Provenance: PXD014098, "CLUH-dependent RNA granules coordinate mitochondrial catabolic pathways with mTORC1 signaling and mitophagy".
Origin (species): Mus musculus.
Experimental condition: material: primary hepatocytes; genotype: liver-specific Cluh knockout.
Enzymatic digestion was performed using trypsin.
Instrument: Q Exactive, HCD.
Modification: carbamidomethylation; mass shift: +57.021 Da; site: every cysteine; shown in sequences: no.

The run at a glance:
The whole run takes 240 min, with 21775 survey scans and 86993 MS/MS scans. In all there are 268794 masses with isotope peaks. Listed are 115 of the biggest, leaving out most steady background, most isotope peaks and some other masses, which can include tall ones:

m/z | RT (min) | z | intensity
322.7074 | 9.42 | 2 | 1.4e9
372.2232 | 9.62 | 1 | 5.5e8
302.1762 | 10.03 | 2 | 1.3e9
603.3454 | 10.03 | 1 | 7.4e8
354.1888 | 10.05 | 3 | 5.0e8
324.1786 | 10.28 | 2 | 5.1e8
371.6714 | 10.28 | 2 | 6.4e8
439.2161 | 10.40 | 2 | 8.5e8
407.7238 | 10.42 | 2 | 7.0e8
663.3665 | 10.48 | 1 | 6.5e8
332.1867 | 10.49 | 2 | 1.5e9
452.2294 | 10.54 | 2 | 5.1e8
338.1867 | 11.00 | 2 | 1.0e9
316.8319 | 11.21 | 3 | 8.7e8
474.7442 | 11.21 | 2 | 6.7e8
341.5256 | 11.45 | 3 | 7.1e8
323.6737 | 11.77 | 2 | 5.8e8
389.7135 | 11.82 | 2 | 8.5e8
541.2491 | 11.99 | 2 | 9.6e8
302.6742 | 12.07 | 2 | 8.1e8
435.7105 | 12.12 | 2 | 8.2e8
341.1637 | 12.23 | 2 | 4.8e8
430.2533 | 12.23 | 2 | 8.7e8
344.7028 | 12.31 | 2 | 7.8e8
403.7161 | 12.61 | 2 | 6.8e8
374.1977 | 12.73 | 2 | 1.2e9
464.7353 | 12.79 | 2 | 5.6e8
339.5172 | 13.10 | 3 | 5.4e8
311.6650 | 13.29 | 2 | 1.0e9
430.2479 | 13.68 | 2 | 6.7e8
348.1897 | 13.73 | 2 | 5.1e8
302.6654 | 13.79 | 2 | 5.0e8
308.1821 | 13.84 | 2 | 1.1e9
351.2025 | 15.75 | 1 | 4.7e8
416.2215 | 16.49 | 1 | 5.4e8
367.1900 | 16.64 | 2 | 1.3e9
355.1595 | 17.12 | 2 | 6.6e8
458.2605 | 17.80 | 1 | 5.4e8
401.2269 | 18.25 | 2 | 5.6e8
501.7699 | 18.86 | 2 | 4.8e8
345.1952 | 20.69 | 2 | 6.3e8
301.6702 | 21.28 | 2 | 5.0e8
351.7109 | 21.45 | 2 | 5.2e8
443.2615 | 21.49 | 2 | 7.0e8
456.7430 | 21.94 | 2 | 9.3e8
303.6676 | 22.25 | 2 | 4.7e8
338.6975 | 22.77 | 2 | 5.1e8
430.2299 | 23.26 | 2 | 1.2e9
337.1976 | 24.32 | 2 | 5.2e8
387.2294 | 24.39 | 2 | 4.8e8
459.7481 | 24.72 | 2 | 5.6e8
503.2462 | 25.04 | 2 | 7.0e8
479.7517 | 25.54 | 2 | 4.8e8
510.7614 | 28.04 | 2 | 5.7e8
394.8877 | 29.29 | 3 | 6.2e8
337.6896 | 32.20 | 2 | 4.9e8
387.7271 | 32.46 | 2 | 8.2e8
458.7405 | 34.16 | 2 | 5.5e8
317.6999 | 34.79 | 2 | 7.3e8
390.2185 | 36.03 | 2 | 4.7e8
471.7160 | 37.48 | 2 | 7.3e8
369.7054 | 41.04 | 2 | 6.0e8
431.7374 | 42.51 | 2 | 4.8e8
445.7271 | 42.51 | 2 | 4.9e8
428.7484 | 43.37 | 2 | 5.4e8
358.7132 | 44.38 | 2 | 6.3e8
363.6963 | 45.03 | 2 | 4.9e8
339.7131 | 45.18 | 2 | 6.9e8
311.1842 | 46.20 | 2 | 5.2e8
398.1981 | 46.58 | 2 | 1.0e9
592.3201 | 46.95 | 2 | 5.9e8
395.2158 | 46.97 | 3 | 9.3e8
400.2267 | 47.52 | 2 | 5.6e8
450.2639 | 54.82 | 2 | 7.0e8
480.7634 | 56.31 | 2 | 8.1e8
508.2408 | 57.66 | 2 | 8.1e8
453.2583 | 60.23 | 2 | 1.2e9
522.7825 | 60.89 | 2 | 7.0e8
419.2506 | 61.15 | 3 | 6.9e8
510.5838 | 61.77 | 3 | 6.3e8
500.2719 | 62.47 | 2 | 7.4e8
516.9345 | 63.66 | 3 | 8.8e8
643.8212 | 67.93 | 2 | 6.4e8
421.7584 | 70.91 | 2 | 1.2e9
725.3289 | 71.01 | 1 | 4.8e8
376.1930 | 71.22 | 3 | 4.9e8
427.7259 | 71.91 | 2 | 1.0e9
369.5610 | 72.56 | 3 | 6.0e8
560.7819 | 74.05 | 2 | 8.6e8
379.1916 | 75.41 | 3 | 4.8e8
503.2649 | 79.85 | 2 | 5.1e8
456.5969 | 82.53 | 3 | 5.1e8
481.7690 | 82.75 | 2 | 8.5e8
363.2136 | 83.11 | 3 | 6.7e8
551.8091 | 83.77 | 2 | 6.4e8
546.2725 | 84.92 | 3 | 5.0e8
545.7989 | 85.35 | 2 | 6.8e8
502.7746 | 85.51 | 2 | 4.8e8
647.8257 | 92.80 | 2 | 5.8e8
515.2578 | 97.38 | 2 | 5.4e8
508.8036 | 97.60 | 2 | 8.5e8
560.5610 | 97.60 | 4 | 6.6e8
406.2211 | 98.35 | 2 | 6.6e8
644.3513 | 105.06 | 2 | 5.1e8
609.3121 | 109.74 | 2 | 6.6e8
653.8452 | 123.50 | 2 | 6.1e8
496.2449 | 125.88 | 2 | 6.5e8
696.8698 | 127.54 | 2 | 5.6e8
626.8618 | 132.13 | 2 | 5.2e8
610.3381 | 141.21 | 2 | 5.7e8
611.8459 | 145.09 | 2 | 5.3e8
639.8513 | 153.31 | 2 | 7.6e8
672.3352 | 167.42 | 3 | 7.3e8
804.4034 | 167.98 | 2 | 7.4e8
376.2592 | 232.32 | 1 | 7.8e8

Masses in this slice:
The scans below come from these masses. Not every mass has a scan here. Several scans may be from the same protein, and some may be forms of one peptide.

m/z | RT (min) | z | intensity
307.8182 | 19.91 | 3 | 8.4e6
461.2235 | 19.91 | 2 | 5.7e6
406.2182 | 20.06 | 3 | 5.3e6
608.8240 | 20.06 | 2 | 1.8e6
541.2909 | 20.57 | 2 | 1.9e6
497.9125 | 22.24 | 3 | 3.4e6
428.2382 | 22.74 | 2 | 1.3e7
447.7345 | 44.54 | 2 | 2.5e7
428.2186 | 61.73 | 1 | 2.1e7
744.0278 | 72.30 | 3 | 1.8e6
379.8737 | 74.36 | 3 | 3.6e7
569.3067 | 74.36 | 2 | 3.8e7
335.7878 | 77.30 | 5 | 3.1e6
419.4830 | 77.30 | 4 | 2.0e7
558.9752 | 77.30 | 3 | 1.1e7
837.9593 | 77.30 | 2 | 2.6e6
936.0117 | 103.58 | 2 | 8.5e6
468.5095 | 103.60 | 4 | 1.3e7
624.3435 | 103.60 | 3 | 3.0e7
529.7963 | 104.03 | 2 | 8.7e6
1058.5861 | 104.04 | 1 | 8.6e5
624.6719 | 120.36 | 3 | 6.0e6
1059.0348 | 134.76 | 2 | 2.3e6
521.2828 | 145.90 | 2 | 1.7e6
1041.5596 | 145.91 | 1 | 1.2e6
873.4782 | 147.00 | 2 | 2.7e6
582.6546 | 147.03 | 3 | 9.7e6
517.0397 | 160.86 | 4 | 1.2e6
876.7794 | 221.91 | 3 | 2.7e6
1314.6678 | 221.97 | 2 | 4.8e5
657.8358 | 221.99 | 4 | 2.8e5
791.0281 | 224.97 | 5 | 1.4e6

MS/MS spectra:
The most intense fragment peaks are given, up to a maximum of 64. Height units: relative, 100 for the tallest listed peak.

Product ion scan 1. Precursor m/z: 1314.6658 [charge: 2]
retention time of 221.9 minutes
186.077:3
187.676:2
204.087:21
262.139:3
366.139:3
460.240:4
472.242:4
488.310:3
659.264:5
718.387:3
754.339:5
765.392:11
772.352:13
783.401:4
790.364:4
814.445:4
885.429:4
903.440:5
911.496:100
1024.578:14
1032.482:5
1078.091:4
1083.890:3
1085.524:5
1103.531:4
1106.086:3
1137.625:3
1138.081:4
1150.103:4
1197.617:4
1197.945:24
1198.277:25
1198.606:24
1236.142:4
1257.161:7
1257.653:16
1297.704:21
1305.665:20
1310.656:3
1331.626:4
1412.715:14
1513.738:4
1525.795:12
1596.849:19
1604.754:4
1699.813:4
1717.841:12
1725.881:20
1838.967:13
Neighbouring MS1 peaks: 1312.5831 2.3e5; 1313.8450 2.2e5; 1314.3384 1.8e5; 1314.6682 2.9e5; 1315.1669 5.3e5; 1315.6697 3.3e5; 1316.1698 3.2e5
Potential peptides:
- DGSASGTTLLEALDCILPPTRPTDK 0.99
Protein: Elongation factor 1-alpha 1 (Eef1a1, P10126)
Explained peaks: 911.496 = y8, 1198.606 = b13-H2O, 1297.704 = y11, 1725.881 = y15, 1305.665 = precursor-H2O(2+), 1596.849 = y14, 1257.653 = y24(2+) M+1, 1412.715 = y12, 1024.578 = y9, 772.352 = b9-H2O, 1838.967 = y16, 1525.795 = y13, 1717.841 = b17, 1257.161 = y24(2+), 1032.482 = b11, 1085.524 = b12-H2O, 659.264 = b8-H2O, 903.440 = b10, 1331.626 = b14, 814.445 = y7, 790.364 = b9, 1103.531 = b12, 1604.754 = b16, 1699.813 = b17-H2O, 885.429 = b10-H2O, 460.240 = y4, 1106.086 = y20(2+), 262.139 = y2

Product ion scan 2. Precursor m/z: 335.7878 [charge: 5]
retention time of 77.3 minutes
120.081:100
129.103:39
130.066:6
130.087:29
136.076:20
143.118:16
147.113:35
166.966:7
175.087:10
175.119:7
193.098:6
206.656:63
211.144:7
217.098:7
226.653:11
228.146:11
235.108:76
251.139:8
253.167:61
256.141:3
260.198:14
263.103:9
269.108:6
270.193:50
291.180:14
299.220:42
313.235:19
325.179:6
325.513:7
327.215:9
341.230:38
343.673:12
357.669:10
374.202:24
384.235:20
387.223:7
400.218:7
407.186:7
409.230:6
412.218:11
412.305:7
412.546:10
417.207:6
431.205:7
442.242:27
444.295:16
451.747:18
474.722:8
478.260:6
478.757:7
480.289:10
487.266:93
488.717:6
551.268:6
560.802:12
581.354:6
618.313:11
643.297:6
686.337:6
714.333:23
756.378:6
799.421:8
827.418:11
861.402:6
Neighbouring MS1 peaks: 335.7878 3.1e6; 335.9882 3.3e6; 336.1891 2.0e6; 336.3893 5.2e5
Potential peptides:
- LRAVDFAERHGYIK 0.99
Protein: Large ribosomal subunit protein uL2 (Rpl8, P62918)
Explained peaks: 120.081 = immonium F, 487.266 = y8(2+), 235.108 = internal DF-CO, 253.167 = b2-NH3, 270.193 = b2, 129.103 = y1-H2O, 341.230 = b3, 147.113 = y1, 130.087 = y1-NH3, 442.242 = internal RAVD, 374.202 = y9(3+), 136.076 = immonium Y, 313.235 = a3, 451.747 = b8(2+), 260.198 = y2, 560.802 = y9(2+), 228.146 = internal RA, 618.313 = y10(2+), 412.546 = y10(3+), 480.289 = y4, 327.215 = internal RAV, 263.103 = internal DF, 325.513 = y8(3+) M+1, 478.757 = y8-NH3(2+), 387.223 = b7(2+), 325.179 = y8(3+), 478.260 = y8-H2O(2+)

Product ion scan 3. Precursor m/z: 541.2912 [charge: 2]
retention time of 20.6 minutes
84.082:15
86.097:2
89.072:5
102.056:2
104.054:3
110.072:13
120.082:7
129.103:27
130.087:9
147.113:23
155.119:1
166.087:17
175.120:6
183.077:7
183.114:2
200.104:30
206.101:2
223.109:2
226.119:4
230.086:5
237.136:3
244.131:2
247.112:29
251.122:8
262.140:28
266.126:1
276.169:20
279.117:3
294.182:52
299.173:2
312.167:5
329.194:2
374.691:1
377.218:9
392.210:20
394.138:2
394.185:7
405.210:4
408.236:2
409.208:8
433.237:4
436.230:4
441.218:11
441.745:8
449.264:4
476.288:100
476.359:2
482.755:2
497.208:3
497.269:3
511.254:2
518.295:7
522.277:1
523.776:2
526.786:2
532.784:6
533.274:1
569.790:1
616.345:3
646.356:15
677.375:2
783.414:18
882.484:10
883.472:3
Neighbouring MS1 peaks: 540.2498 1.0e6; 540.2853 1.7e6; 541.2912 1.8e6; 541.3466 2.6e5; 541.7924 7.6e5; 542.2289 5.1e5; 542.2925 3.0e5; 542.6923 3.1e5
Potential peptides:
- AQVHQLETR 0.99
Protein: Fibrinogen-like protein 1 (Fgl1, Q71KU9)
Explained peaks: 200.104 = b2, 276.169 = y2, 392.210 = y6(2+), 783.414 = y6, 646.356 = y5, 110.072 = immonium H, 882.484 = y7, 441.745 = y7(2+), 518.295 = y4, 183.077 = b2-NH3, 175.120 = y1, 532.784 = precursor-NH3(2+), 436.230 = b4, 405.210 = y3, 86.097 = immonium L/I, 408.236 = a4, 299.173 = b3, 102.056 = immonium E, 677.375 = b6

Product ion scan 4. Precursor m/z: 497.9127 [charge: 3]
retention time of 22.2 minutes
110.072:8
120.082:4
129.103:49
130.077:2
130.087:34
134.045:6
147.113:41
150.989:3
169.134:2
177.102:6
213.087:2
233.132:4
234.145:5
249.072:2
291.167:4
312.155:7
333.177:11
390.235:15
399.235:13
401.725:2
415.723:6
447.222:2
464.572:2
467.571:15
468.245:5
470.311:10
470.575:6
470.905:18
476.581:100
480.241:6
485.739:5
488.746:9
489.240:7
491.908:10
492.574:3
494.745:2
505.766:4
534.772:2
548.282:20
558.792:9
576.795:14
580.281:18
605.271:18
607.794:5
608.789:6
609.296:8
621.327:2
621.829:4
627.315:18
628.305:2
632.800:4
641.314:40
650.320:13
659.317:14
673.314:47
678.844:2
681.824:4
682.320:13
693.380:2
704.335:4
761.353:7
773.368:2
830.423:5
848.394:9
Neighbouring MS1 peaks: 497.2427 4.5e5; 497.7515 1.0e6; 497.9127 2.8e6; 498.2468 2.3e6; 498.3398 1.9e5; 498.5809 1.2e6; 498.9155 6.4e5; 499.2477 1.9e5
Potential peptides:
- M[Oxidation]IDRNLREDGEK 0.90
Protein: Guanine nucleotide-binding protein G(i) subunit alpha-3 (Gnai3, Q9DC51) (or a close relative)
Explained peaks: 476.581 = precursor-CH4SO(3+), 129.103 = y1-H2O, 673.314 = b11(2+), 147.113 = y1, 130.087 = y1-NH3, 580.281 = b9(2+), 399.235 = internal LRE, 333.177 = y3, 491.908 = precursor-H2O(3+), 558.792 = y9(2+), 609.296 = b10(2+) M+1, 312.155 = b3-CH4SO, 608.789 = b10(2+), 607.794 = y10-NH3(2+), 233.132 = a2

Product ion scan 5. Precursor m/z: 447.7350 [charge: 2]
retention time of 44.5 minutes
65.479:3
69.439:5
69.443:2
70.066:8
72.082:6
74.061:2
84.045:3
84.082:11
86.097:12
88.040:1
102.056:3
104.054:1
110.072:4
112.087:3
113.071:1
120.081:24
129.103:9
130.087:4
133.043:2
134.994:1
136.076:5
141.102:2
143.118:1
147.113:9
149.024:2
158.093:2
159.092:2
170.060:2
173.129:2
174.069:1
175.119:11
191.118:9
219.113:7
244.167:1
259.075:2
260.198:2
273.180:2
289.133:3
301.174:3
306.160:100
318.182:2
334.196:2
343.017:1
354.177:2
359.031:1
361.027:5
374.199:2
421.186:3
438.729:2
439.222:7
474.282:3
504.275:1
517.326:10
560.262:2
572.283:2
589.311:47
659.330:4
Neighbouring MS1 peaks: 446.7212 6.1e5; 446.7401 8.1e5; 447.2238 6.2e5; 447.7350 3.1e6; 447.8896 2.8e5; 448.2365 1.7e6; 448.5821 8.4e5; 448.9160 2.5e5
Potential peptides:
- FAVRDMR 0.99
Protein: Elongation factor 1-alpha 1 (Eef1a1, P10126) (or a close relative)
Explained peaks: 306.160 = y2, 589.311 = b5, 120.081 = immonium F, 175.119 = y1, 191.118 = a2, 219.113 = b2, 439.222 = precursor-NH3(2+), 72.082 = immonium V, 659.330 = y5-NH3, 289.133 = y2-NH3, 112.087 = immonium R-NH3, 421.186 = y3, 474.282 = b4, 158.093 = y1-NH3, 374.199 = y6(2+), 560.262 = y4-NH3, 572.283 = b5-NH3, 318.182 = b3, 438.729 = precursor-H2O(2+), 88.040 = immonium D, 104.054 = immonium M

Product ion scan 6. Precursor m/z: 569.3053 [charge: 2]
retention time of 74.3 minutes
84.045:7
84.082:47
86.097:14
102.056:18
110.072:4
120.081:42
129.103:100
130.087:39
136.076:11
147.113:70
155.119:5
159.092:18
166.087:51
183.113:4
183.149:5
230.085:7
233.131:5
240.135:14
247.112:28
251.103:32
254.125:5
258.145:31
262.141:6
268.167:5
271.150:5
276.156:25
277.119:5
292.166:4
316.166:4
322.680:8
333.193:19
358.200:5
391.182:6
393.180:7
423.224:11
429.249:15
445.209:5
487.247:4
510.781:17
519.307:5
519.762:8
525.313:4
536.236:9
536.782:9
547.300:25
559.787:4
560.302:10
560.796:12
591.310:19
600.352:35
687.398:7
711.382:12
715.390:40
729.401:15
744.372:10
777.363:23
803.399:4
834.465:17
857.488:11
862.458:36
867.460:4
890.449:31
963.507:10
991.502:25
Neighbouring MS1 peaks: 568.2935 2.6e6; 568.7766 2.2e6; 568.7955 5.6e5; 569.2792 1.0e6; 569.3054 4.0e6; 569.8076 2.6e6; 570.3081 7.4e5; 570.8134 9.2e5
Potential peptides:
- NRYLPAFEK 0.99
Protein: Glutathione S-transferase A1 (Gsta1, P13745) (or a close relative)
Explained peaks: 129.103 = y1-H2O, 147.113 = y1, 84.082 = immonium K-NH3, 120.081 = immonium F, 715.390 = b6, 130.087 = y1-NH3, 862.458 = b7, 258.145 = y2-H2O, 276.156 = y2, 991.502 = b8, 547.300 = b4, 591.310 = y5, 102.056 = immonium E, 834.465 = a7, 429.249 = internal LPAF, 86.097 = immonium L/I, 560.796 = precursor-NH3(2+), 423.224 = y3, 136.076 = immonium Y, 963.507 = a8, 560.302 = precursor-H2O(2+), 322.680 = b5(2+), 687.398 = a6, 84.045 = immonium E-H2O, 519.307 = a4, 358.200 = b6(2+), 445.209 = internal PAFE, 254.125 = b2-NH3, 277.119 = internal FE, 271.150 = b2, 867.460 = y7, 316.166 = internal PAF, 487.247 = b8-H2O(2+)

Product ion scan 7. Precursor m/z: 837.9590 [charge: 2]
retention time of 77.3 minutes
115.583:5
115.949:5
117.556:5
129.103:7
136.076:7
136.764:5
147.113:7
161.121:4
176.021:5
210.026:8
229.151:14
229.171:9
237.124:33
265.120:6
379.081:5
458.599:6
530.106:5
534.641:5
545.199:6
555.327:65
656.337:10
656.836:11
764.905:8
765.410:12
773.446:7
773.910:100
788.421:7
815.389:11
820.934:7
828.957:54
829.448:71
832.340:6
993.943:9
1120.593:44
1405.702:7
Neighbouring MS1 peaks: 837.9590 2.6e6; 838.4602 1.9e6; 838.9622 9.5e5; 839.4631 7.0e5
Potential peptides:
- LRAVDFAERHGYIK 0.90
Protein: Large ribosomal subunit protein uL2 (Rpl8, P62918)
Explained peaks: 829.448 = precursor-NH3(2+), 555.327 = b5, 828.957 = precursor-H2O(2+), 1120.593 = y9, 765.410 = b13(2+) M+1, 764.905 = b13(2+), 147.113 = y1, 136.076 = immonium Y, 129.103 = y1-H2O, 773.446 = y6

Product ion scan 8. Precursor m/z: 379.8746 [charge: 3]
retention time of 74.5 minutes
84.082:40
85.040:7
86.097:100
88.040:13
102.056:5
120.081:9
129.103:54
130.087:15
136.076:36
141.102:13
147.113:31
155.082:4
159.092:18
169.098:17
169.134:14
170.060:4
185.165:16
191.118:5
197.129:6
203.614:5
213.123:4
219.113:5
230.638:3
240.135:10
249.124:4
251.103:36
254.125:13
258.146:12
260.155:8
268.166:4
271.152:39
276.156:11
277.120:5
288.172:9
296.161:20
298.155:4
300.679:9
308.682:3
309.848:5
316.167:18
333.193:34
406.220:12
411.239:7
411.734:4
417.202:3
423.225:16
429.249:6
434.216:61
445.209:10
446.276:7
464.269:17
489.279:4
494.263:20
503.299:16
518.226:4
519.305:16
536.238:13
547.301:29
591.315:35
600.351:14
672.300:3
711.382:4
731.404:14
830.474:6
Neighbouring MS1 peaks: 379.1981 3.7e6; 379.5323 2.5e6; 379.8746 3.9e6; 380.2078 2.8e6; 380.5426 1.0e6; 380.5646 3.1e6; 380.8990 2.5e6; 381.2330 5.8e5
Same neutral mass as scan 6, at another charge and at about the same time. Recurring here: scan 6's b2, b4, y1, y2, y3 and y5.
Potential peptides:
- NRYLPAFEK 0.99
Protein: Glutathione S-transferase A1 (Gsta1, P13745) (or a close relative)
Explained peaks: 86.097 = immonium L/I, 434.216 = b3, 129.103 = y1-H2O, 84.082 = immonium K-NH3, 271.152 = b2, 136.076 = immonium Y, 591.315 = y5, 147.113 = y1, 547.301 = b4, 296.161 = y5(2+), 494.263 = y4, 316.167 = internal PAF, 169.098 = internal PA, 519.305 = a4, 423.225 = y3, 130.087 = y1-NH3, 254.125 = b2-NH3, 141.102 = internal PA-CO, 258.146 = y2-H2O, 406.220 = a3, 276.156 = y2, 445.209 = internal PAFE, 120.081 = immonium F, 429.249 = internal LPAF, 102.056 = immonium E, 219.113 = internal AF, 277.120 = internal FE, 191.118 = internal AF-CO, 249.124 = internal FE-CO
Likely also present: DYKEPGIWK (3+), giving 333.193 = y2, 446.276 = y3, 503.299 = y4, 536.238 = b4, 600.351 = y5

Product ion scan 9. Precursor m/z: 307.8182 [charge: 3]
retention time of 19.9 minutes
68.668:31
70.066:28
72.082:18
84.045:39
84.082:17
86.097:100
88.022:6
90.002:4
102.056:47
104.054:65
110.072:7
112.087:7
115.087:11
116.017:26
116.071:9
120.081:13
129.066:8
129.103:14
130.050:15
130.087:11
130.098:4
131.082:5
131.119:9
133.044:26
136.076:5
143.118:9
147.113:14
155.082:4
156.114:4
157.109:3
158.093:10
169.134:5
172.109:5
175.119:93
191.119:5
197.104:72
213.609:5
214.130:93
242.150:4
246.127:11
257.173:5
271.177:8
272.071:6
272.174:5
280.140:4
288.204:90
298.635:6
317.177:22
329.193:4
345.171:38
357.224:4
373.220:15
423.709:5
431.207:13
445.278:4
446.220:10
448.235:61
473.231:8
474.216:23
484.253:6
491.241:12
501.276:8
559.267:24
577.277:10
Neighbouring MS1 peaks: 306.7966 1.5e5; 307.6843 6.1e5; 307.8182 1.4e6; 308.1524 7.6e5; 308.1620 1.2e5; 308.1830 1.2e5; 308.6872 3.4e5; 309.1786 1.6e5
Potential peptides:
- GRMECIR 0.98
Protein: Glutathione S-transferase A1 (Gsta1, P13745) (or a close relative)
Explained peaks: 86.097 = immonium L/I, 214.130 = b2, 175.119 = y1, 288.204 = y2, 197.104 = b2-NH3, 104.054 = immonium M, 448.235 = y3, 102.056 = immonium E, 84.045 = immonium E-H2O, 345.171 = b3, 133.044 = immonium C(cam), 559.267 = y4-H2O, 474.216 = b4, 317.177 = a3, 431.207 = y3-NH3, 158.093 = y1-NH3, 446.220 = a4, 577.277 = y4, 271.177 = y2-NH3, 112.087 = immonium R-NH3, 423.709 = y6-H2O(2+), 280.140 = y4-H2O(2+), 157.109 = y1-H2O

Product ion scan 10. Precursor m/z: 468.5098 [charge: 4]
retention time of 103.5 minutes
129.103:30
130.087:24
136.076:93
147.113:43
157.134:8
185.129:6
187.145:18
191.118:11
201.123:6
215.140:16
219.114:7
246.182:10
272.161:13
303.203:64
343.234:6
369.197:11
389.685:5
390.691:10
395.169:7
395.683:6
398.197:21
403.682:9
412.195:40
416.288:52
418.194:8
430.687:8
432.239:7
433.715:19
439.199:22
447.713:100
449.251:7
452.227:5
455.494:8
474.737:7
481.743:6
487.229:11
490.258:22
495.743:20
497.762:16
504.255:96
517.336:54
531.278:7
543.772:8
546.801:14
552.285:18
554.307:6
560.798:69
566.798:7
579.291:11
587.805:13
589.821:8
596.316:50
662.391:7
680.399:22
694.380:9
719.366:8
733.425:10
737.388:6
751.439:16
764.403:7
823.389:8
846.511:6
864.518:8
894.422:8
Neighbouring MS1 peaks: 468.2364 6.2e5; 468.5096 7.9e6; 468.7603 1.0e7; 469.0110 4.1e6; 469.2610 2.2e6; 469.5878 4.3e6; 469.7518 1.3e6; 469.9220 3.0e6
Potential peptides:
- NGQTREHALLAYTLGVK 0.99
Protein: Elongation factor 1-alpha 1 (Eef1a1, P10126) (or a close relative)
Explained peaks: 447.713 = b8(2+), 504.255 = b9(2+), 136.076 = immonium Y, 560.798 = b10(2+), 303.203 = y3, 517.336 = y5, 416.288 = y4, 596.316 = b11(2+), 147.113 = y1, 412.195 = b7(2+), 129.103 = y1-H2O, 130.087 = y1-NH3, 680.399 = y6, 439.199 = b8-NH3(2+), 495.743 = b9-NH3(2+), 187.145 = internal TL-CO, 552.285 = b10-NH3(2+), 215.140 = internal TL, 751.439 = y7, 587.805 = b11-NH3(2+), 272.161 = internal TLG, 246.182 = y2, 733.425 = y7-H2O, 403.682 = b7-NH3(2+), 823.389 = b7, 894.422 = b8, 719.366 = b13-H2O(2+), 157.134 = internal AL-CO, 864.518 = y8, 662.391 = y6-H2O, 846.511 = y8-H2O, 185.129 = internal AL

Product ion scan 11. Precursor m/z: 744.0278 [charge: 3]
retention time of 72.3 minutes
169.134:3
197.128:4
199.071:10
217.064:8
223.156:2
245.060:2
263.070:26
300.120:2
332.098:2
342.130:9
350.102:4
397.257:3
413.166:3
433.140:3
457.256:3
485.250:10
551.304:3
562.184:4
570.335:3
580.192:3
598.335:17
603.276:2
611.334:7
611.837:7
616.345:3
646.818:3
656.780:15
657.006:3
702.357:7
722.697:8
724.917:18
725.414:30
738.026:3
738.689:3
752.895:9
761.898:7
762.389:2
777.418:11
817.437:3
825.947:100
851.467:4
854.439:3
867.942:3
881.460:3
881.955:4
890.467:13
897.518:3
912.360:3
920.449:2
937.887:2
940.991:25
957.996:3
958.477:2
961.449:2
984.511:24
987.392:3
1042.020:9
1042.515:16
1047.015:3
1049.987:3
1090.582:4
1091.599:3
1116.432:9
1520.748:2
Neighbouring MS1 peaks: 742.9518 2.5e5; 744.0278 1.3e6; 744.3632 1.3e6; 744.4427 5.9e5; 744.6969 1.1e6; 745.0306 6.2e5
Potential peptides:
- M[Oxidation]DSTEPPYSQK[Methyl]RYEEIVK 0.20
- M[Oxidation]DSTEPPYSQKR[Methyl]YEEIVK 0.15
Too few site-determining ions to place the modification firmly.
Protein: Elongation factor 1-alpha 1 (Eef1a1, P10126), if the peptide is right
Explained peaks, taking the likeliest candidate: 825.947 = y13(2+), 263.070 = b2, 940.991 = y15(2+), 984.511 = y16(2+), 1042.515 = y17(2+) M+1, 890.467 = y14(2+), 777.418 = y12(2+), 199.071 = b2-CH4SO, 1042.020 = y17(2+), 722.697 = precursor-CH4SO(3+), 881.955 = y14-NH3(2+), 350.102 = b3, 562.184 = b5-H2O, 817.437 = y13-NH3(2+), 738.026 = precursor-H2O(3+), 580.192 = b5, 433.140 = b4-H2O, 881.460 = y14-H2O(2+), 245.060 = b2-H2O

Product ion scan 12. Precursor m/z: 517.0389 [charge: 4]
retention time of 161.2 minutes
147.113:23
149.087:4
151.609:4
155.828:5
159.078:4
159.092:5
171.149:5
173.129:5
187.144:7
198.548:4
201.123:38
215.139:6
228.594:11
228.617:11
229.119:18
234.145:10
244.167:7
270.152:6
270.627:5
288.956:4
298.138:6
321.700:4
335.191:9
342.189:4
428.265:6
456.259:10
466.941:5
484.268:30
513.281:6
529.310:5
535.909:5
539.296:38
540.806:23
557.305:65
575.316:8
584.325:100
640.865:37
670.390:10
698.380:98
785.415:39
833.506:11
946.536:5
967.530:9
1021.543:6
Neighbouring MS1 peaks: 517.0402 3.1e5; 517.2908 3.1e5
Potential peptides:
- ERGITIDISLWK[Trimethyl]FETSK 0.85
Protein: Elongation factor 1-alpha 1 (Eef1a1, P10126)
Explained peaks: 584.325 = y9(2+), 698.380 = y11(2+), 557.305 = b5, 785.415 = b7, 201.123 = internal IS, 539.296 = b5-H2O, 640.865 = y10(2+), 484.268 = y7(2+), 540.806 = y8(2+), 147.113 = y1, 229.119 = internal ID, 234.145 = y2, 456.259 = b4, 670.390 = b6, 335.191 = y3, 967.530 = y7, 575.316 = y9-H2O(2+), 187.144 = internal IT-CO, 428.265 = a4, 270.152 = b5-H2O(2+), 215.139 = internal IT, 173.129 = internal IS-CO, 529.310 = a5, 159.092 = y3-H2O(2+)

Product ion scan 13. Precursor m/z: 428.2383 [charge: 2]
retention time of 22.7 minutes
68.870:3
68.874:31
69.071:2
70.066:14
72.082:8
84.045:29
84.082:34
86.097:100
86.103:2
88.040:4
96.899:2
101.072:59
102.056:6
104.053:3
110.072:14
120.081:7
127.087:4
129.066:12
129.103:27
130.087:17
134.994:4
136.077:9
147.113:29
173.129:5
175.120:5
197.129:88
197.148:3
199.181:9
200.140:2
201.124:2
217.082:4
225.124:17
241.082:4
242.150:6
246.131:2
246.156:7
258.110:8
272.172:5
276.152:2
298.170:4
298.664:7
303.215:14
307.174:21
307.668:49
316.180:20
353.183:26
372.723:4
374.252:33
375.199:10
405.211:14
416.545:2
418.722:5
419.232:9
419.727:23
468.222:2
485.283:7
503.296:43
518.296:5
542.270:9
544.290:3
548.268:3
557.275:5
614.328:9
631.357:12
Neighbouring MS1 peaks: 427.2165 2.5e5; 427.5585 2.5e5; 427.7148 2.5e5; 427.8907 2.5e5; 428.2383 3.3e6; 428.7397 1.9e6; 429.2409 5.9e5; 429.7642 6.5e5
Potential peptides:
- [Gln->pyro-Glu]-QIQEARK 0.99
Protein: Glutathione S-transferase A1 (Gsta1, P13745)
Explained peaks: 86.097 = immonium L/I, 197.129 = a2, 101.072 = immonium Q, 307.668 = y5-NH3(2+), 503.296 = y4, 84.082 = immonium K-NH3, 374.252 = y3, 84.045 = a1, 147.113 = y1, 129.103 = y1-H2O, 353.183 = b3, 419.727 = precursor-NH3(2+), 307.174 = y5-H2O(2+), 316.180 = y5(2+), 130.087 = y1-NH3, 225.124 = b2, 303.215 = y2, 631.357 = y5, 419.232 = precursor-H2O(2+), 614.328 = y5-NH3, 258.110 = internal QE, 485.283 = y4-H2O, 242.150 = internal IQ, 102.056 = immonium E, 372.723 = y6(2+)

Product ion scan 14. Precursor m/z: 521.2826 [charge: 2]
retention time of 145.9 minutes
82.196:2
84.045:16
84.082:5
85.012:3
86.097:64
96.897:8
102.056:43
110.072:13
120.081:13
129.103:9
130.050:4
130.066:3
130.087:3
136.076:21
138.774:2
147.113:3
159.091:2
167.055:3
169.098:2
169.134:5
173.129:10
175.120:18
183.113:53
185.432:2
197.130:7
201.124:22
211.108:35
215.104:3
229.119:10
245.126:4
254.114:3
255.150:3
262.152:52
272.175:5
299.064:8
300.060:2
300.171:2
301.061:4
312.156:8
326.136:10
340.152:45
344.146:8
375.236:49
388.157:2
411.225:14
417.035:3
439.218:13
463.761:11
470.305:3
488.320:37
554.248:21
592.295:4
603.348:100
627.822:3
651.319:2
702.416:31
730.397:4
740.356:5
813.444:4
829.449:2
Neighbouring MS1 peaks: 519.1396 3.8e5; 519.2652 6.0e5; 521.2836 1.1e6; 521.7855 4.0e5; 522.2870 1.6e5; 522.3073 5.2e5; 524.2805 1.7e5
Potential peptides:
- [Gln->pyro-Glu]-QVEVDLLSR 0.99
Protein: Ceramide synthase 2 (Cers2, Q924Z4)
Explained peaks: 603.348 = y5, 86.097 = immonium L/I, 183.113 = a2, 262.152 = y2, 375.236 = y3, 340.152 = b3, 102.056 = immonium E, 488.320 = y4, 211.108 = b2, 702.416 = y6, 201.124 = internal LS, 554.248 = b5, 175.120 = y1, 84.045 = a1, 411.225 = a4, 439.218 = b4, 326.136 = internal EVD-H2O, 173.129 = internal LS-CO, 229.119 = internal VE, 312.156 = a3, 344.146 = internal EVD, 245.126 = y2-NH3, 813.444 = y7-H2O, 470.305 = y4-H2O, 215.104 = internal VD

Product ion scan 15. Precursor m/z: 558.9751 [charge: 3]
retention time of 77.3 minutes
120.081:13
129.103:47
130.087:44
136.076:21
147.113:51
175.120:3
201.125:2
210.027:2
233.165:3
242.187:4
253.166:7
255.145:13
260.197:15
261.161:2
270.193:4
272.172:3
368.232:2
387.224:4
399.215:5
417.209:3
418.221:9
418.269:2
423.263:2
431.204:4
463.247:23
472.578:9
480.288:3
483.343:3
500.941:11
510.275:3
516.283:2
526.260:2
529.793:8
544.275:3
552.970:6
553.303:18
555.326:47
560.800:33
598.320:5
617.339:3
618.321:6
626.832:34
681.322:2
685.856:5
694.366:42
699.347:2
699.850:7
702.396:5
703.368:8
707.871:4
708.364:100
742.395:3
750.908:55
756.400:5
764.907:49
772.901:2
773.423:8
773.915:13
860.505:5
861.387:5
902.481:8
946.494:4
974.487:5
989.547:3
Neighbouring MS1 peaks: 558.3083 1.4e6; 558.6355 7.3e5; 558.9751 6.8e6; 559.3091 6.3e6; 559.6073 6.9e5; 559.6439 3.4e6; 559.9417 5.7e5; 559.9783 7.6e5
The same neutral mass as scan 7, at another charge and at about the same time. Shared peaks include that scan's b5, b13(2+) and y1.
Potential peptides:
- LRAVDFAERHGYIK 0.99
Protein: Large ribosomal subunit protein uL2 (Rpl8, P62918)
Explained peaks: 708.364 = b12(2+), 147.113 = y1, 764.907 = b13(2+), 129.103 = y1-H2O, 555.326 = b5, 130.087 = y1-NH3, 694.366 = y12-H2O(2+), 626.832 = b11(2+), 560.800 = y9(2+), 136.076 = immonium Y, 553.303 = precursor-NH3(3+), 260.197 = y2, 120.081 = immonium F, 703.368 = y12(2+), 529.793 = b9(2+), 902.481 = b8, 699.850 = b12-NH3(2+), 253.166 = b2-NH3, 552.970 = precursor-H2O(3+), 756.400 = b7-NH3, 598.320 = b10(2+), 702.396 = b6, 270.193 = b2, 242.187 = y2-H2O, 387.224 = b7(2+), 480.288 = y4, 617.339 = y5, 423.263 = y3, 772.901 = y13-NH3(2+)

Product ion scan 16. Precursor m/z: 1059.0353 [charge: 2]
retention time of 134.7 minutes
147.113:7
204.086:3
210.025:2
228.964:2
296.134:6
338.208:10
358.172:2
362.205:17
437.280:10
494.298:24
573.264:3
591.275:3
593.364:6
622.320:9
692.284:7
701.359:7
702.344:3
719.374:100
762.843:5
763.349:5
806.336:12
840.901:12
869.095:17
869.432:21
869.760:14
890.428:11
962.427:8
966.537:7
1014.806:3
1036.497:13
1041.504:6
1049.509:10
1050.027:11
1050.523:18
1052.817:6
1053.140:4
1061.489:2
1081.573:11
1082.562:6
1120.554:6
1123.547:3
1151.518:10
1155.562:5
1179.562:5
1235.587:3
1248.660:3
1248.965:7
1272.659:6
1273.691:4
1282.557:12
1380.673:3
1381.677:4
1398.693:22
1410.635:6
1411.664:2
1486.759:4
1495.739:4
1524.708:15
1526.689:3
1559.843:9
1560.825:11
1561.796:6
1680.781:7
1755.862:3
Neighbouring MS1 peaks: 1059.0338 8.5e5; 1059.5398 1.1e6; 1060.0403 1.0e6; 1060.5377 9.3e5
Potential peptides:
- [Gln->pyro-Glu]-QLIVGVNKMDSTEPPYSQK 0.99
Protein: Elongation factor 1-alpha 1 (Eef1a1, P10126)
Explained peaks: 719.374 = y6, 494.298 = b5, 1398.693 = b13, 869.432 = b16-H2O(2+), 1050.523 = precursor-NH3(2+), 362.205 = y3, 1524.708 = y13, 1036.497 = y9, 840.901 = y15(2+), 1282.557 = y11, 1081.573 = b10, 890.428 = y16(2+), 1050.027 = precursor-H2O(2+), 338.208 = b3, 1151.518 = y10, 437.280 = b4, 622.320 = y5, 147.113 = y1, 701.359 = y6-H2O, 1680.781 = y15, 966.537 = b9, 593.364 = b6, 1410.635 = y12, 763.349 = y13(2+) M+1, 762.843 = y13(2+), 1495.739 = b14, 1381.677 = b13-NH3, 1755.862 = b16, 1380.673 = b13-H2O, 573.264 = internal PPYSQ, 702.344 = y6-NH3

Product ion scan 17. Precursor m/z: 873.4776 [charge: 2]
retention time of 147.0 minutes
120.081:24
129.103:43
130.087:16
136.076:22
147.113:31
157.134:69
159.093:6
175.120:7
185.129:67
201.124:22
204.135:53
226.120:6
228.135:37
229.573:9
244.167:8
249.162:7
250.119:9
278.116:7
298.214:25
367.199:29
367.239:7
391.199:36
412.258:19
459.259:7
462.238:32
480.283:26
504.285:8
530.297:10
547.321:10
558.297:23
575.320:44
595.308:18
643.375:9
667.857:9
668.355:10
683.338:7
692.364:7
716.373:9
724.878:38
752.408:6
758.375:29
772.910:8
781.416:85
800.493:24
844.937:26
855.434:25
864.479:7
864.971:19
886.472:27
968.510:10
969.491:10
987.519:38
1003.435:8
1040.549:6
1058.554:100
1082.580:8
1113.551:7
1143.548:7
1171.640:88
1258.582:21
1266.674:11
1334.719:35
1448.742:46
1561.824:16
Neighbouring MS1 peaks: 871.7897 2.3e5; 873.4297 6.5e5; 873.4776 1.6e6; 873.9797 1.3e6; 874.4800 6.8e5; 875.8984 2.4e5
Potential peptides:
- AILNYIATKYDLYGK 0.99
Protein: Glutathione S-transferase A1 (Gsta1, P13745) (or a close relative)
Explained peaks: 1058.554 = y9, 1171.640 = y10, 781.416 = y13(2+), 157.134 = a2, 185.129 = b2, 204.135 = y2, 1448.742 = y12, 575.320 = b5, 129.103 = y1-H2O, 987.519 = y8, 724.878 = y12(2+), 228.135 = internal LN, 391.199 = internal LNY, 462.238 = internal NYIA, 147.113 = y1, 758.375 = y6, 367.199 = y3, 886.472 = y7, 480.283 = y4, 298.214 = b3, 558.297 = b5-NH3, 136.076 = immonium Y, 864.971 = precursor-NH3(2+), 412.258 = b4, 595.308 = y5, 1561.824 = y13, 130.087 = y1-NH3, 1266.674 = b11, 668.355 = y11(2+) M+1, 250.119 = internal NY-CO, 667.857 = y11(2+), 504.285 = internal ILNY, 772.910 = y13-NH3(2+), 278.116 = internal NY, 864.479 = precursor-H2O(2+), 1040.549 = y9-H2O

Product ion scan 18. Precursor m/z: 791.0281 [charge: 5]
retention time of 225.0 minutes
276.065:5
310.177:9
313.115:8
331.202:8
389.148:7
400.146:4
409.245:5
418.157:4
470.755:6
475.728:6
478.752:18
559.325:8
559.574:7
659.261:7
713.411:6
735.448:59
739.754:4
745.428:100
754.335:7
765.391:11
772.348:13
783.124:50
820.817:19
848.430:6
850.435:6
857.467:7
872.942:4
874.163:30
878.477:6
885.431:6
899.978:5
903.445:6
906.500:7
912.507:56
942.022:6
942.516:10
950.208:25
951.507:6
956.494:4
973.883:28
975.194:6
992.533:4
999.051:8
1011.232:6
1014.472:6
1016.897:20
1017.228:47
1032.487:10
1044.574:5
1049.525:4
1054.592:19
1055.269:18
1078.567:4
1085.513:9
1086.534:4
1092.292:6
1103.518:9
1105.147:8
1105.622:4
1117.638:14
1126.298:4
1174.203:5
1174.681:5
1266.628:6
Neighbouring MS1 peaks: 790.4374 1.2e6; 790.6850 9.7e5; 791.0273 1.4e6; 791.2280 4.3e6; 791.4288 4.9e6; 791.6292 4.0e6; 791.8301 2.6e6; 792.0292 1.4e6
Relative to scan 1, this peptide measures about 1322.79 Da heavier. The peaks in common include scan 1's b10, b11 and b12.
Potential peptides:
- DGSASGTTLLEALDCILPPTRPTDKPLRLPLQDVYK 0.90
Protein: Elongation factor 1-alpha 1 (Eef1a1, P10126)
Explained peaks: 745.428 = y19(3+), 735.448 = y12(2+), 912.507 = y23(3+), 783.124 = y20(3+), 1017.228 = y26(3+) M+1, 874.163 = y22(3+), 973.883 = y25(3+), 950.208 = y24(3+), 1016.897 = y26(3+), 820.817 = y21(3+), 1054.592 = y27(3+), 1117.638 = y19(2+), 772.348 = b9-H2O, 1032.487 = b11, 1085.513 = b12-H2O, 1103.518 = b12, 310.177 = y2, 313.115 = b4-H2O, 389.148 = internal LDC, 659.261 = b8-H2O, 1014.472 = b11-H2O, 1092.292 = y28(3+), 885.431 = b10-H2O, 903.445 = b10, 409.245 = y3, 276.065 = internal DC, 400.146 = b5-H2O, 418.157 = b5

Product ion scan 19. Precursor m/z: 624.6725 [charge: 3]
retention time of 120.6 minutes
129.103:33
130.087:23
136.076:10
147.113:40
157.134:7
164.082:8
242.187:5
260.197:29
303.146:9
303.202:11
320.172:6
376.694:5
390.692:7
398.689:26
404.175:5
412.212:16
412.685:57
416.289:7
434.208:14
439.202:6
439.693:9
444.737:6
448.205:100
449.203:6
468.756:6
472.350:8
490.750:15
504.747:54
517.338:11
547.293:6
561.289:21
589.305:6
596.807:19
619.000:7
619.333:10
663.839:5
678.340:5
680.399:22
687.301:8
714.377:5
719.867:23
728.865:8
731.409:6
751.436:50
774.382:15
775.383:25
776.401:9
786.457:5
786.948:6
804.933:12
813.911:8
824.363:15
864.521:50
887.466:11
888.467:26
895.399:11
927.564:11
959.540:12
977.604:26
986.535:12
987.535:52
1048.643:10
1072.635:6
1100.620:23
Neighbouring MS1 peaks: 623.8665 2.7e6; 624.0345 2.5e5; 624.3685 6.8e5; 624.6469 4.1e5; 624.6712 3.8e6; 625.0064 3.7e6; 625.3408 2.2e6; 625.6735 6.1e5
Compared with scan 10, this peptide measures about 0.99 Da heavier. The peaks in common include that scan's y1, y3, y4, y5, y6, y7 and y8. Moved by the same mass, divided by the ion's charge: that scan's b7 to 824.363, b7(2+) to 412.685, b8 to 895.399, b8(2+) to 448.205, b9(2+) to 504.747.
Potential peptides:
- N[Deamidated]GQTREHALLAYTLGVK 0.85
- NGQ[Deamidated]TREHALLAYTLGVK 0.15
Too few site-determining ions to place the modification firmly.
Protein: Elongation factor 1-alpha 1 (Eef1a1, P10126) (or a close relative)
Explained peaks, taking the likeliest candidate: 448.205 = b8(2+), 412.685 = b7(2+), 504.747 = b9(2+), 751.436 = y7, 864.521 = y8, 147.113 = y1, 129.103 = y1-H2O, 977.604 = y9, 130.087 = y1-NH3, 680.399 = y6, 561.289 = b10(2+), 596.807 = b11(2+), 824.363 = b7, 303.202 = y3, 517.338 = y5, 895.399 = b8, 619.333 = precursor-NH3(3+) M+1, 136.076 = immonium Y, 1048.643 = y10, 776.401 = b14-H2O(2+), 439.693 = b8-NH3(2+), 813.911 = b15(2+), 687.301 = b6, 728.865 = b13(2+), 416.289 = y4, 619.000 = precursor-NH3(3+), 439.202 = b8-H2O(2+), 404.175 = b7-NH3(2+), 678.340 = b12(2+), 786.457 = y14(2+)

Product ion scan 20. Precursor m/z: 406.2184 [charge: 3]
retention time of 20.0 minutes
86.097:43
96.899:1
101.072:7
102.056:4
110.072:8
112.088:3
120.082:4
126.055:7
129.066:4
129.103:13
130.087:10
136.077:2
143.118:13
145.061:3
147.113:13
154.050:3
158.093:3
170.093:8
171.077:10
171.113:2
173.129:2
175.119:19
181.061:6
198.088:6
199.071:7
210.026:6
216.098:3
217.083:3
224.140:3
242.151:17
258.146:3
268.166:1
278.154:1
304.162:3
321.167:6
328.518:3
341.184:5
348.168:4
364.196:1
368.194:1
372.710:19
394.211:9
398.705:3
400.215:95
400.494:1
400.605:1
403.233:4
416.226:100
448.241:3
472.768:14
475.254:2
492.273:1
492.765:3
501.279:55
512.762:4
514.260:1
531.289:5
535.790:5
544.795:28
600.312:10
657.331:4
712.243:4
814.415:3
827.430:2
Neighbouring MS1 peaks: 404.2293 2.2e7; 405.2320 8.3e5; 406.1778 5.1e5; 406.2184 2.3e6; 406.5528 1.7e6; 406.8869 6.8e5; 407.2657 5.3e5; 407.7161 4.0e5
Potential peptides:
- QSGLSGRQVER 0.99
Protein: Ceramide synthase 2 (Cers2, Q924Z4)
Explained peaks: 416.226 = y7(2+), 400.215 = precursor-H2O(3+), 501.279 = y9(2+), 86.097 = immonium L/I, 544.795 = y10(2+), 175.119 = y1, 372.710 = y6(2+), 472.768 = y8(2+), 143.118 = internal GL-CO, 101.072 = a1, 199.071 = b2-NH3, 198.088 = b2-H2O, 531.289 = y4, 535.790 = y10-H2O(2+), 102.056 = immonium E, 403.233 = y3, 512.762 = b10-H2O(2+), 814.415 = b8, 258.146 = internal SGL, 492.765 = y9-NH3(2+), 398.705 = b8-H2O(2+), 304.162 = y2, 448.241 = b9-H2O(2+), 112.088 = immonium R-NH3, 158.093 = y1-NH3, 145.061 = internal SG, 216.098 = b2, 171.113 = internal GL, 492.273 = y9-H2O(2+), 364.196 = y6-NH3(2+), 368.194 = b4-H2O, 514.260 = y4-NH3

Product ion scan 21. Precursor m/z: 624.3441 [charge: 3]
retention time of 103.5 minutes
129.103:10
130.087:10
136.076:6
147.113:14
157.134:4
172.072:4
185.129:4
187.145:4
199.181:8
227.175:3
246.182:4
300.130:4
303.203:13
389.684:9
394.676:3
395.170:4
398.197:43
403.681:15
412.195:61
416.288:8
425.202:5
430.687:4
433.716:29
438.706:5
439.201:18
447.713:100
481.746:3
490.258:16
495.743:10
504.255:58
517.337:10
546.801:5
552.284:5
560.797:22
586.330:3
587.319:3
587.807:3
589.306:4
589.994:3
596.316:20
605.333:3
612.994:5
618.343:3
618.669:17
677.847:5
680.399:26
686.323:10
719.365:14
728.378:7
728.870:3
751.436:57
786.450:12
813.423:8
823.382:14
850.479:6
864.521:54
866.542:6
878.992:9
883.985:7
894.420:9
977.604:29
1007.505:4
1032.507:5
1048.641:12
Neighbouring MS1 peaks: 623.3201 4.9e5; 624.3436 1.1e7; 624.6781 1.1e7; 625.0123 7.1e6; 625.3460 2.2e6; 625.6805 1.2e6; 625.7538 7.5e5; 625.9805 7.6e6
The same neutral mass as scan 10, in a different charge state and at about the same time. Recurring here: scan 10's y1, y2, y3, y4, y5, y6, y7 and y8.
Potential peptides:
- NGQTREHALLAYTLGVK 0.99
Protein: Elongation factor 1-alpha 1 (Eef1a1, P10126) (or a close relative)
Explained peaks: 447.713 = b8(2+), 412.195 = b7(2+), 504.255 = b9(2+), 751.436 = y7, 864.521 = y8, 977.604 = y9, 680.399 = y6, 560.797 = b10(2+), 596.316 = b11(2+), 439.201 = b8-NH3(2+), 618.669 = precursor-NH3(3+), 403.681 = b7-NH3(2+), 719.365 = b13-H2O(2+), 147.113 = y1, 823.382 = b7, 303.203 = y3, 1048.641 = y10, 786.450 = y14(2+), 517.337 = y5, 495.743 = b9-NH3(2+), 129.103 = y1-H2O, 130.087 = y1-NH3, 686.323 = b6, 878.992 = y16(2+), 894.420 = b8, 199.181 = internal LL-CO, 416.288 = y4, 813.423 = b15(2+), 728.378 = b13(2+), 850.479 = y15(2+), 136.076 = immonium Y, 438.706 = b8-H2O(2+), 552.284 = b10-NH3(2+), 677.847 = b12(2+), 157.134 = internal AL-CO, 246.182 = y2, 1007.505 = b9, 172.072 = b2, 300.130 = b3, 185.129 = internal AL, 587.807 = b11-NH3(2+), 586.330 = y16(3+), 227.175 = internal LL, 618.343 = precursor-H2O(3+)

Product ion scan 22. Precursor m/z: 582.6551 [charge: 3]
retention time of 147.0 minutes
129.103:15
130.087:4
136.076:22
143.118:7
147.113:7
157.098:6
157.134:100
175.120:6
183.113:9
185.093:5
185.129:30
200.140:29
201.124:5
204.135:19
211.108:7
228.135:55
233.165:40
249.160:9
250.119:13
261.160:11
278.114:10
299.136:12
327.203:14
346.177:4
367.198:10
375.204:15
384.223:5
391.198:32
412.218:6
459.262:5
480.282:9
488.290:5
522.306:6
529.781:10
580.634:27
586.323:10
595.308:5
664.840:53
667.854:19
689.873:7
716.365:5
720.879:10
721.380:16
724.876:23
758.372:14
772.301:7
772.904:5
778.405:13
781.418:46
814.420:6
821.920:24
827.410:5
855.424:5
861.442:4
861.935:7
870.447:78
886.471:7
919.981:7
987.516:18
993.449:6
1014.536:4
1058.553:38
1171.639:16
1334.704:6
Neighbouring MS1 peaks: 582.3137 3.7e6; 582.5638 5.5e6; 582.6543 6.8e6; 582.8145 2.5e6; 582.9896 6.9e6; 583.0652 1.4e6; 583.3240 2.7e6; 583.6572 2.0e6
Same neutral mass as scan 17, at another charge and at about the same time. Recurring here: that scan's y6, y7, y8, y9, y10, y11(2+), y12(2+) and y13(2+).
Potential peptides:
- AILNYIATKYDLYGK 0.99
Protein: Glutathione S-transferase A1 (Gsta1, P13745) (or a close relative)
Explained peaks: 157.134 = a2, 228.135 = internal LN, 781.418 = y13(2+), 1058.553 = y9, 391.198 = internal LNY, 185.129 = b2, 200.140 = internal LN-CO, 724.876 = y12(2+), 136.076 = immonium Y, 204.135 = y2, 667.854 = y11(2+), 987.516 = y8, 1171.639 = y10, 129.103 = y1-H2O, 758.372 = y6, 250.119 = internal NY-CO, 529.781 = y9(2+), 586.323 = y10(2+), 278.114 = internal NY, 367.198 = y3, 480.282 = y4, 147.113 = y1, 886.471 = y7, 1334.704 = y11, 772.904 = y13-NH3(2+), 595.308 = y5, 716.365 = y12-NH3(2+), 130.087 = y1-NH3

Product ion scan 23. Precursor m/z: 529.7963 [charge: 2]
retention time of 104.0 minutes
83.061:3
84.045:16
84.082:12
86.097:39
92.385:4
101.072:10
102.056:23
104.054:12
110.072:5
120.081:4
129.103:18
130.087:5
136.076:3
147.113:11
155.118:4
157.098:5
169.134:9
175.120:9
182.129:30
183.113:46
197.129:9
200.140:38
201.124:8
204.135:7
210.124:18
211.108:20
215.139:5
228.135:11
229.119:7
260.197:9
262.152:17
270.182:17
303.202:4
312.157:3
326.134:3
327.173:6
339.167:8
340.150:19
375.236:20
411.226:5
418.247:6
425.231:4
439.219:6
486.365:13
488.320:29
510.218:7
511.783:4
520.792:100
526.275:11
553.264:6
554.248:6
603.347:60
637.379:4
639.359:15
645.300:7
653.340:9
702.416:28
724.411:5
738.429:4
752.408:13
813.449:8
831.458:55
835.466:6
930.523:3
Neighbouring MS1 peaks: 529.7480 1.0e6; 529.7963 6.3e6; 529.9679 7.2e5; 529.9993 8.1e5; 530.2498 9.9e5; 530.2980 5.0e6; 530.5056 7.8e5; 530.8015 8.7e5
Relative to scan 14, this peptide measures about 17.03 Da heavier. Shared peaks include scan 14's y1, y2, y3, y4, y5 and y6. Moved by the same mass: scan 14's b2 to 228.135.
Potential peptides:
- QVEVDLLSR 0.99
Protein: Ceramide synthase 2 (Cers2, Q924Z4)
Explained peaks: 520.792 = precursor-H2O(2+), 603.347 = y5, 831.458 = y7, 183.113 = internal LS-H2O, 86.097 = immonium L/I, 200.140 = a2, 488.320 = y4, 702.416 = y6, 102.056 = immonium E, 375.236 = y3, 211.108 = b2-NH3, 340.150 = b3-NH3, 210.124 = b2-H2O, 262.152 = y2, 84.045 = immonium E-H2O, 228.135 = b2, 101.072 = a1, 175.120 = y1, 201.124 = internal LS, 339.167 = b3-H2O, 813.449 = y7-H2O, 229.119 = internal VE, 553.264 = b5-H2O, 554.248 = b5-NH3, 439.219 = b4-NH3, 930.523 = y8

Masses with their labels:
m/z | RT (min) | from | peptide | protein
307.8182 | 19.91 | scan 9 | GRMECIR | Gsta1 (or a close relative)
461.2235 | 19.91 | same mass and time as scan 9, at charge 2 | GRMECIR | Gsta1 (or a close relative)
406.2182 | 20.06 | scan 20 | QSGLSGRQVER | Cers2
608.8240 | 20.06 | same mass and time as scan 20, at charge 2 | QSGLSGRQVER | Cers2
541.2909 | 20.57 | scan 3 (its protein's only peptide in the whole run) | AQVHQLETR | Fgl1 (rests on one peptide)
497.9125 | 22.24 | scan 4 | M[Oxidation]IDRNLREDGEK | Gnai3 (or a close relative)
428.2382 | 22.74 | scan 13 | [Gln->pyro-Glu]-QIQEARK | Gsta1
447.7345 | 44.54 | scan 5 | FAVRDMR | Eef1a1 (or a close relative)
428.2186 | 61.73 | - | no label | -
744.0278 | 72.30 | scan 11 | M[Oxidation]DSTEPPYSQK[Methyl]RYEEIVK (only a guess) | Eef1a1, if the peptide is right
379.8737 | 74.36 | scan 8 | NRYLPAFEK | Gsta1 (or a close relative)
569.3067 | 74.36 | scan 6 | NRYLPAFEK | Gsta1 (or a close relative)
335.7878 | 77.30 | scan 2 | LRAVDFAERHGYIK | Rpl8
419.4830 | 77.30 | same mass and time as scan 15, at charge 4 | LRAVDFAERHGYIK | Rpl8
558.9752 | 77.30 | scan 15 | LRAVDFAERHGYIK | Rpl8
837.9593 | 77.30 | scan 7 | LRAVDFAERHGYIK | Rpl8
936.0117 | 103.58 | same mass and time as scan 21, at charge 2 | NGQTREHALLAYTLGVK | Eef1a1 (or a close relative)
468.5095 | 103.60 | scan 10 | NGQTREHALLAYTLGVK | Eef1a1 (or a close relative)
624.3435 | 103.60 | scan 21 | NGQTREHALLAYTLGVK | Eef1a1 (or a close relative)
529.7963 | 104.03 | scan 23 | QVEVDLLSR | Cers2
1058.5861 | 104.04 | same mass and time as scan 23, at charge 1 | QVEVDLLSR | Cers2
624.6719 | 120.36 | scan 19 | N[Deamidated]GQTREHALLAYTLGVK (site uncertain) | Eef1a1 (or a close relative)
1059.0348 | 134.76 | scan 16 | [Gln->pyro-Glu]-QLIVGVNKMDSTEPPYSQK | Eef1a1
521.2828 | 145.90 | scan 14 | [Gln->pyro-Glu]-QVEVDLLSR | Cers2
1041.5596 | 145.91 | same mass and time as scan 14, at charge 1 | [Gln->pyro-Glu]-QVEVDLLSR | Cers2
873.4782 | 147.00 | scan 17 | AILNYIATKYDLYGK | Gsta1 (or a close relative)
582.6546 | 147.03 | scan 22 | AILNYIATKYDLYGK | Gsta1 (or a close relative)
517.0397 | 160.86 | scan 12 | ERGITIDISLWK[Trimethyl]FETSK | Eef1a1
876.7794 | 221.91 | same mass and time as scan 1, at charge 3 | DGSASGTTLLEALDCILPPTRPTDK | Eef1a1
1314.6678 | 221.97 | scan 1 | DGSASGTTLLEALDCILPPTRPTDK | Eef1a1
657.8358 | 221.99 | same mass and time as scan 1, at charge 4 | DGSASGTTLLEALDCILPPTRPTDK | Eef1a1
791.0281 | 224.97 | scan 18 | DGSASGTTLLEALDCILPPTRPTDKPLRLPLQDVYK | Eef1a1

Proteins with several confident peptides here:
- Scans 1, 5, 10, 12, 16, 18, 19 and 21: 6 peptides of Elongation factor 1-alpha 1 (Eef1a1, P10126). These scans cover residues 68-84, 130-165, 220-255 and 424-430 of its 462 residues. 2 of the peptides could also come from a close relative. Scan 11 may belong here too.
- Scans 6, 8, 9, 13, 17 and 22: 4 peptides of Glutathione S-transferase A1 (Gsta1, P13745). These scans cover residues 14-20, 70-84, 130-138 and 212-218 of its 223 residues. 3 of the peptides could also come from a close relative.
- Scans 14, 20 and 23: 2 peptides of Ceramide synthase 2 (Cers2, Q924Z4). These scans cover residues 97-116 of its 380 residues.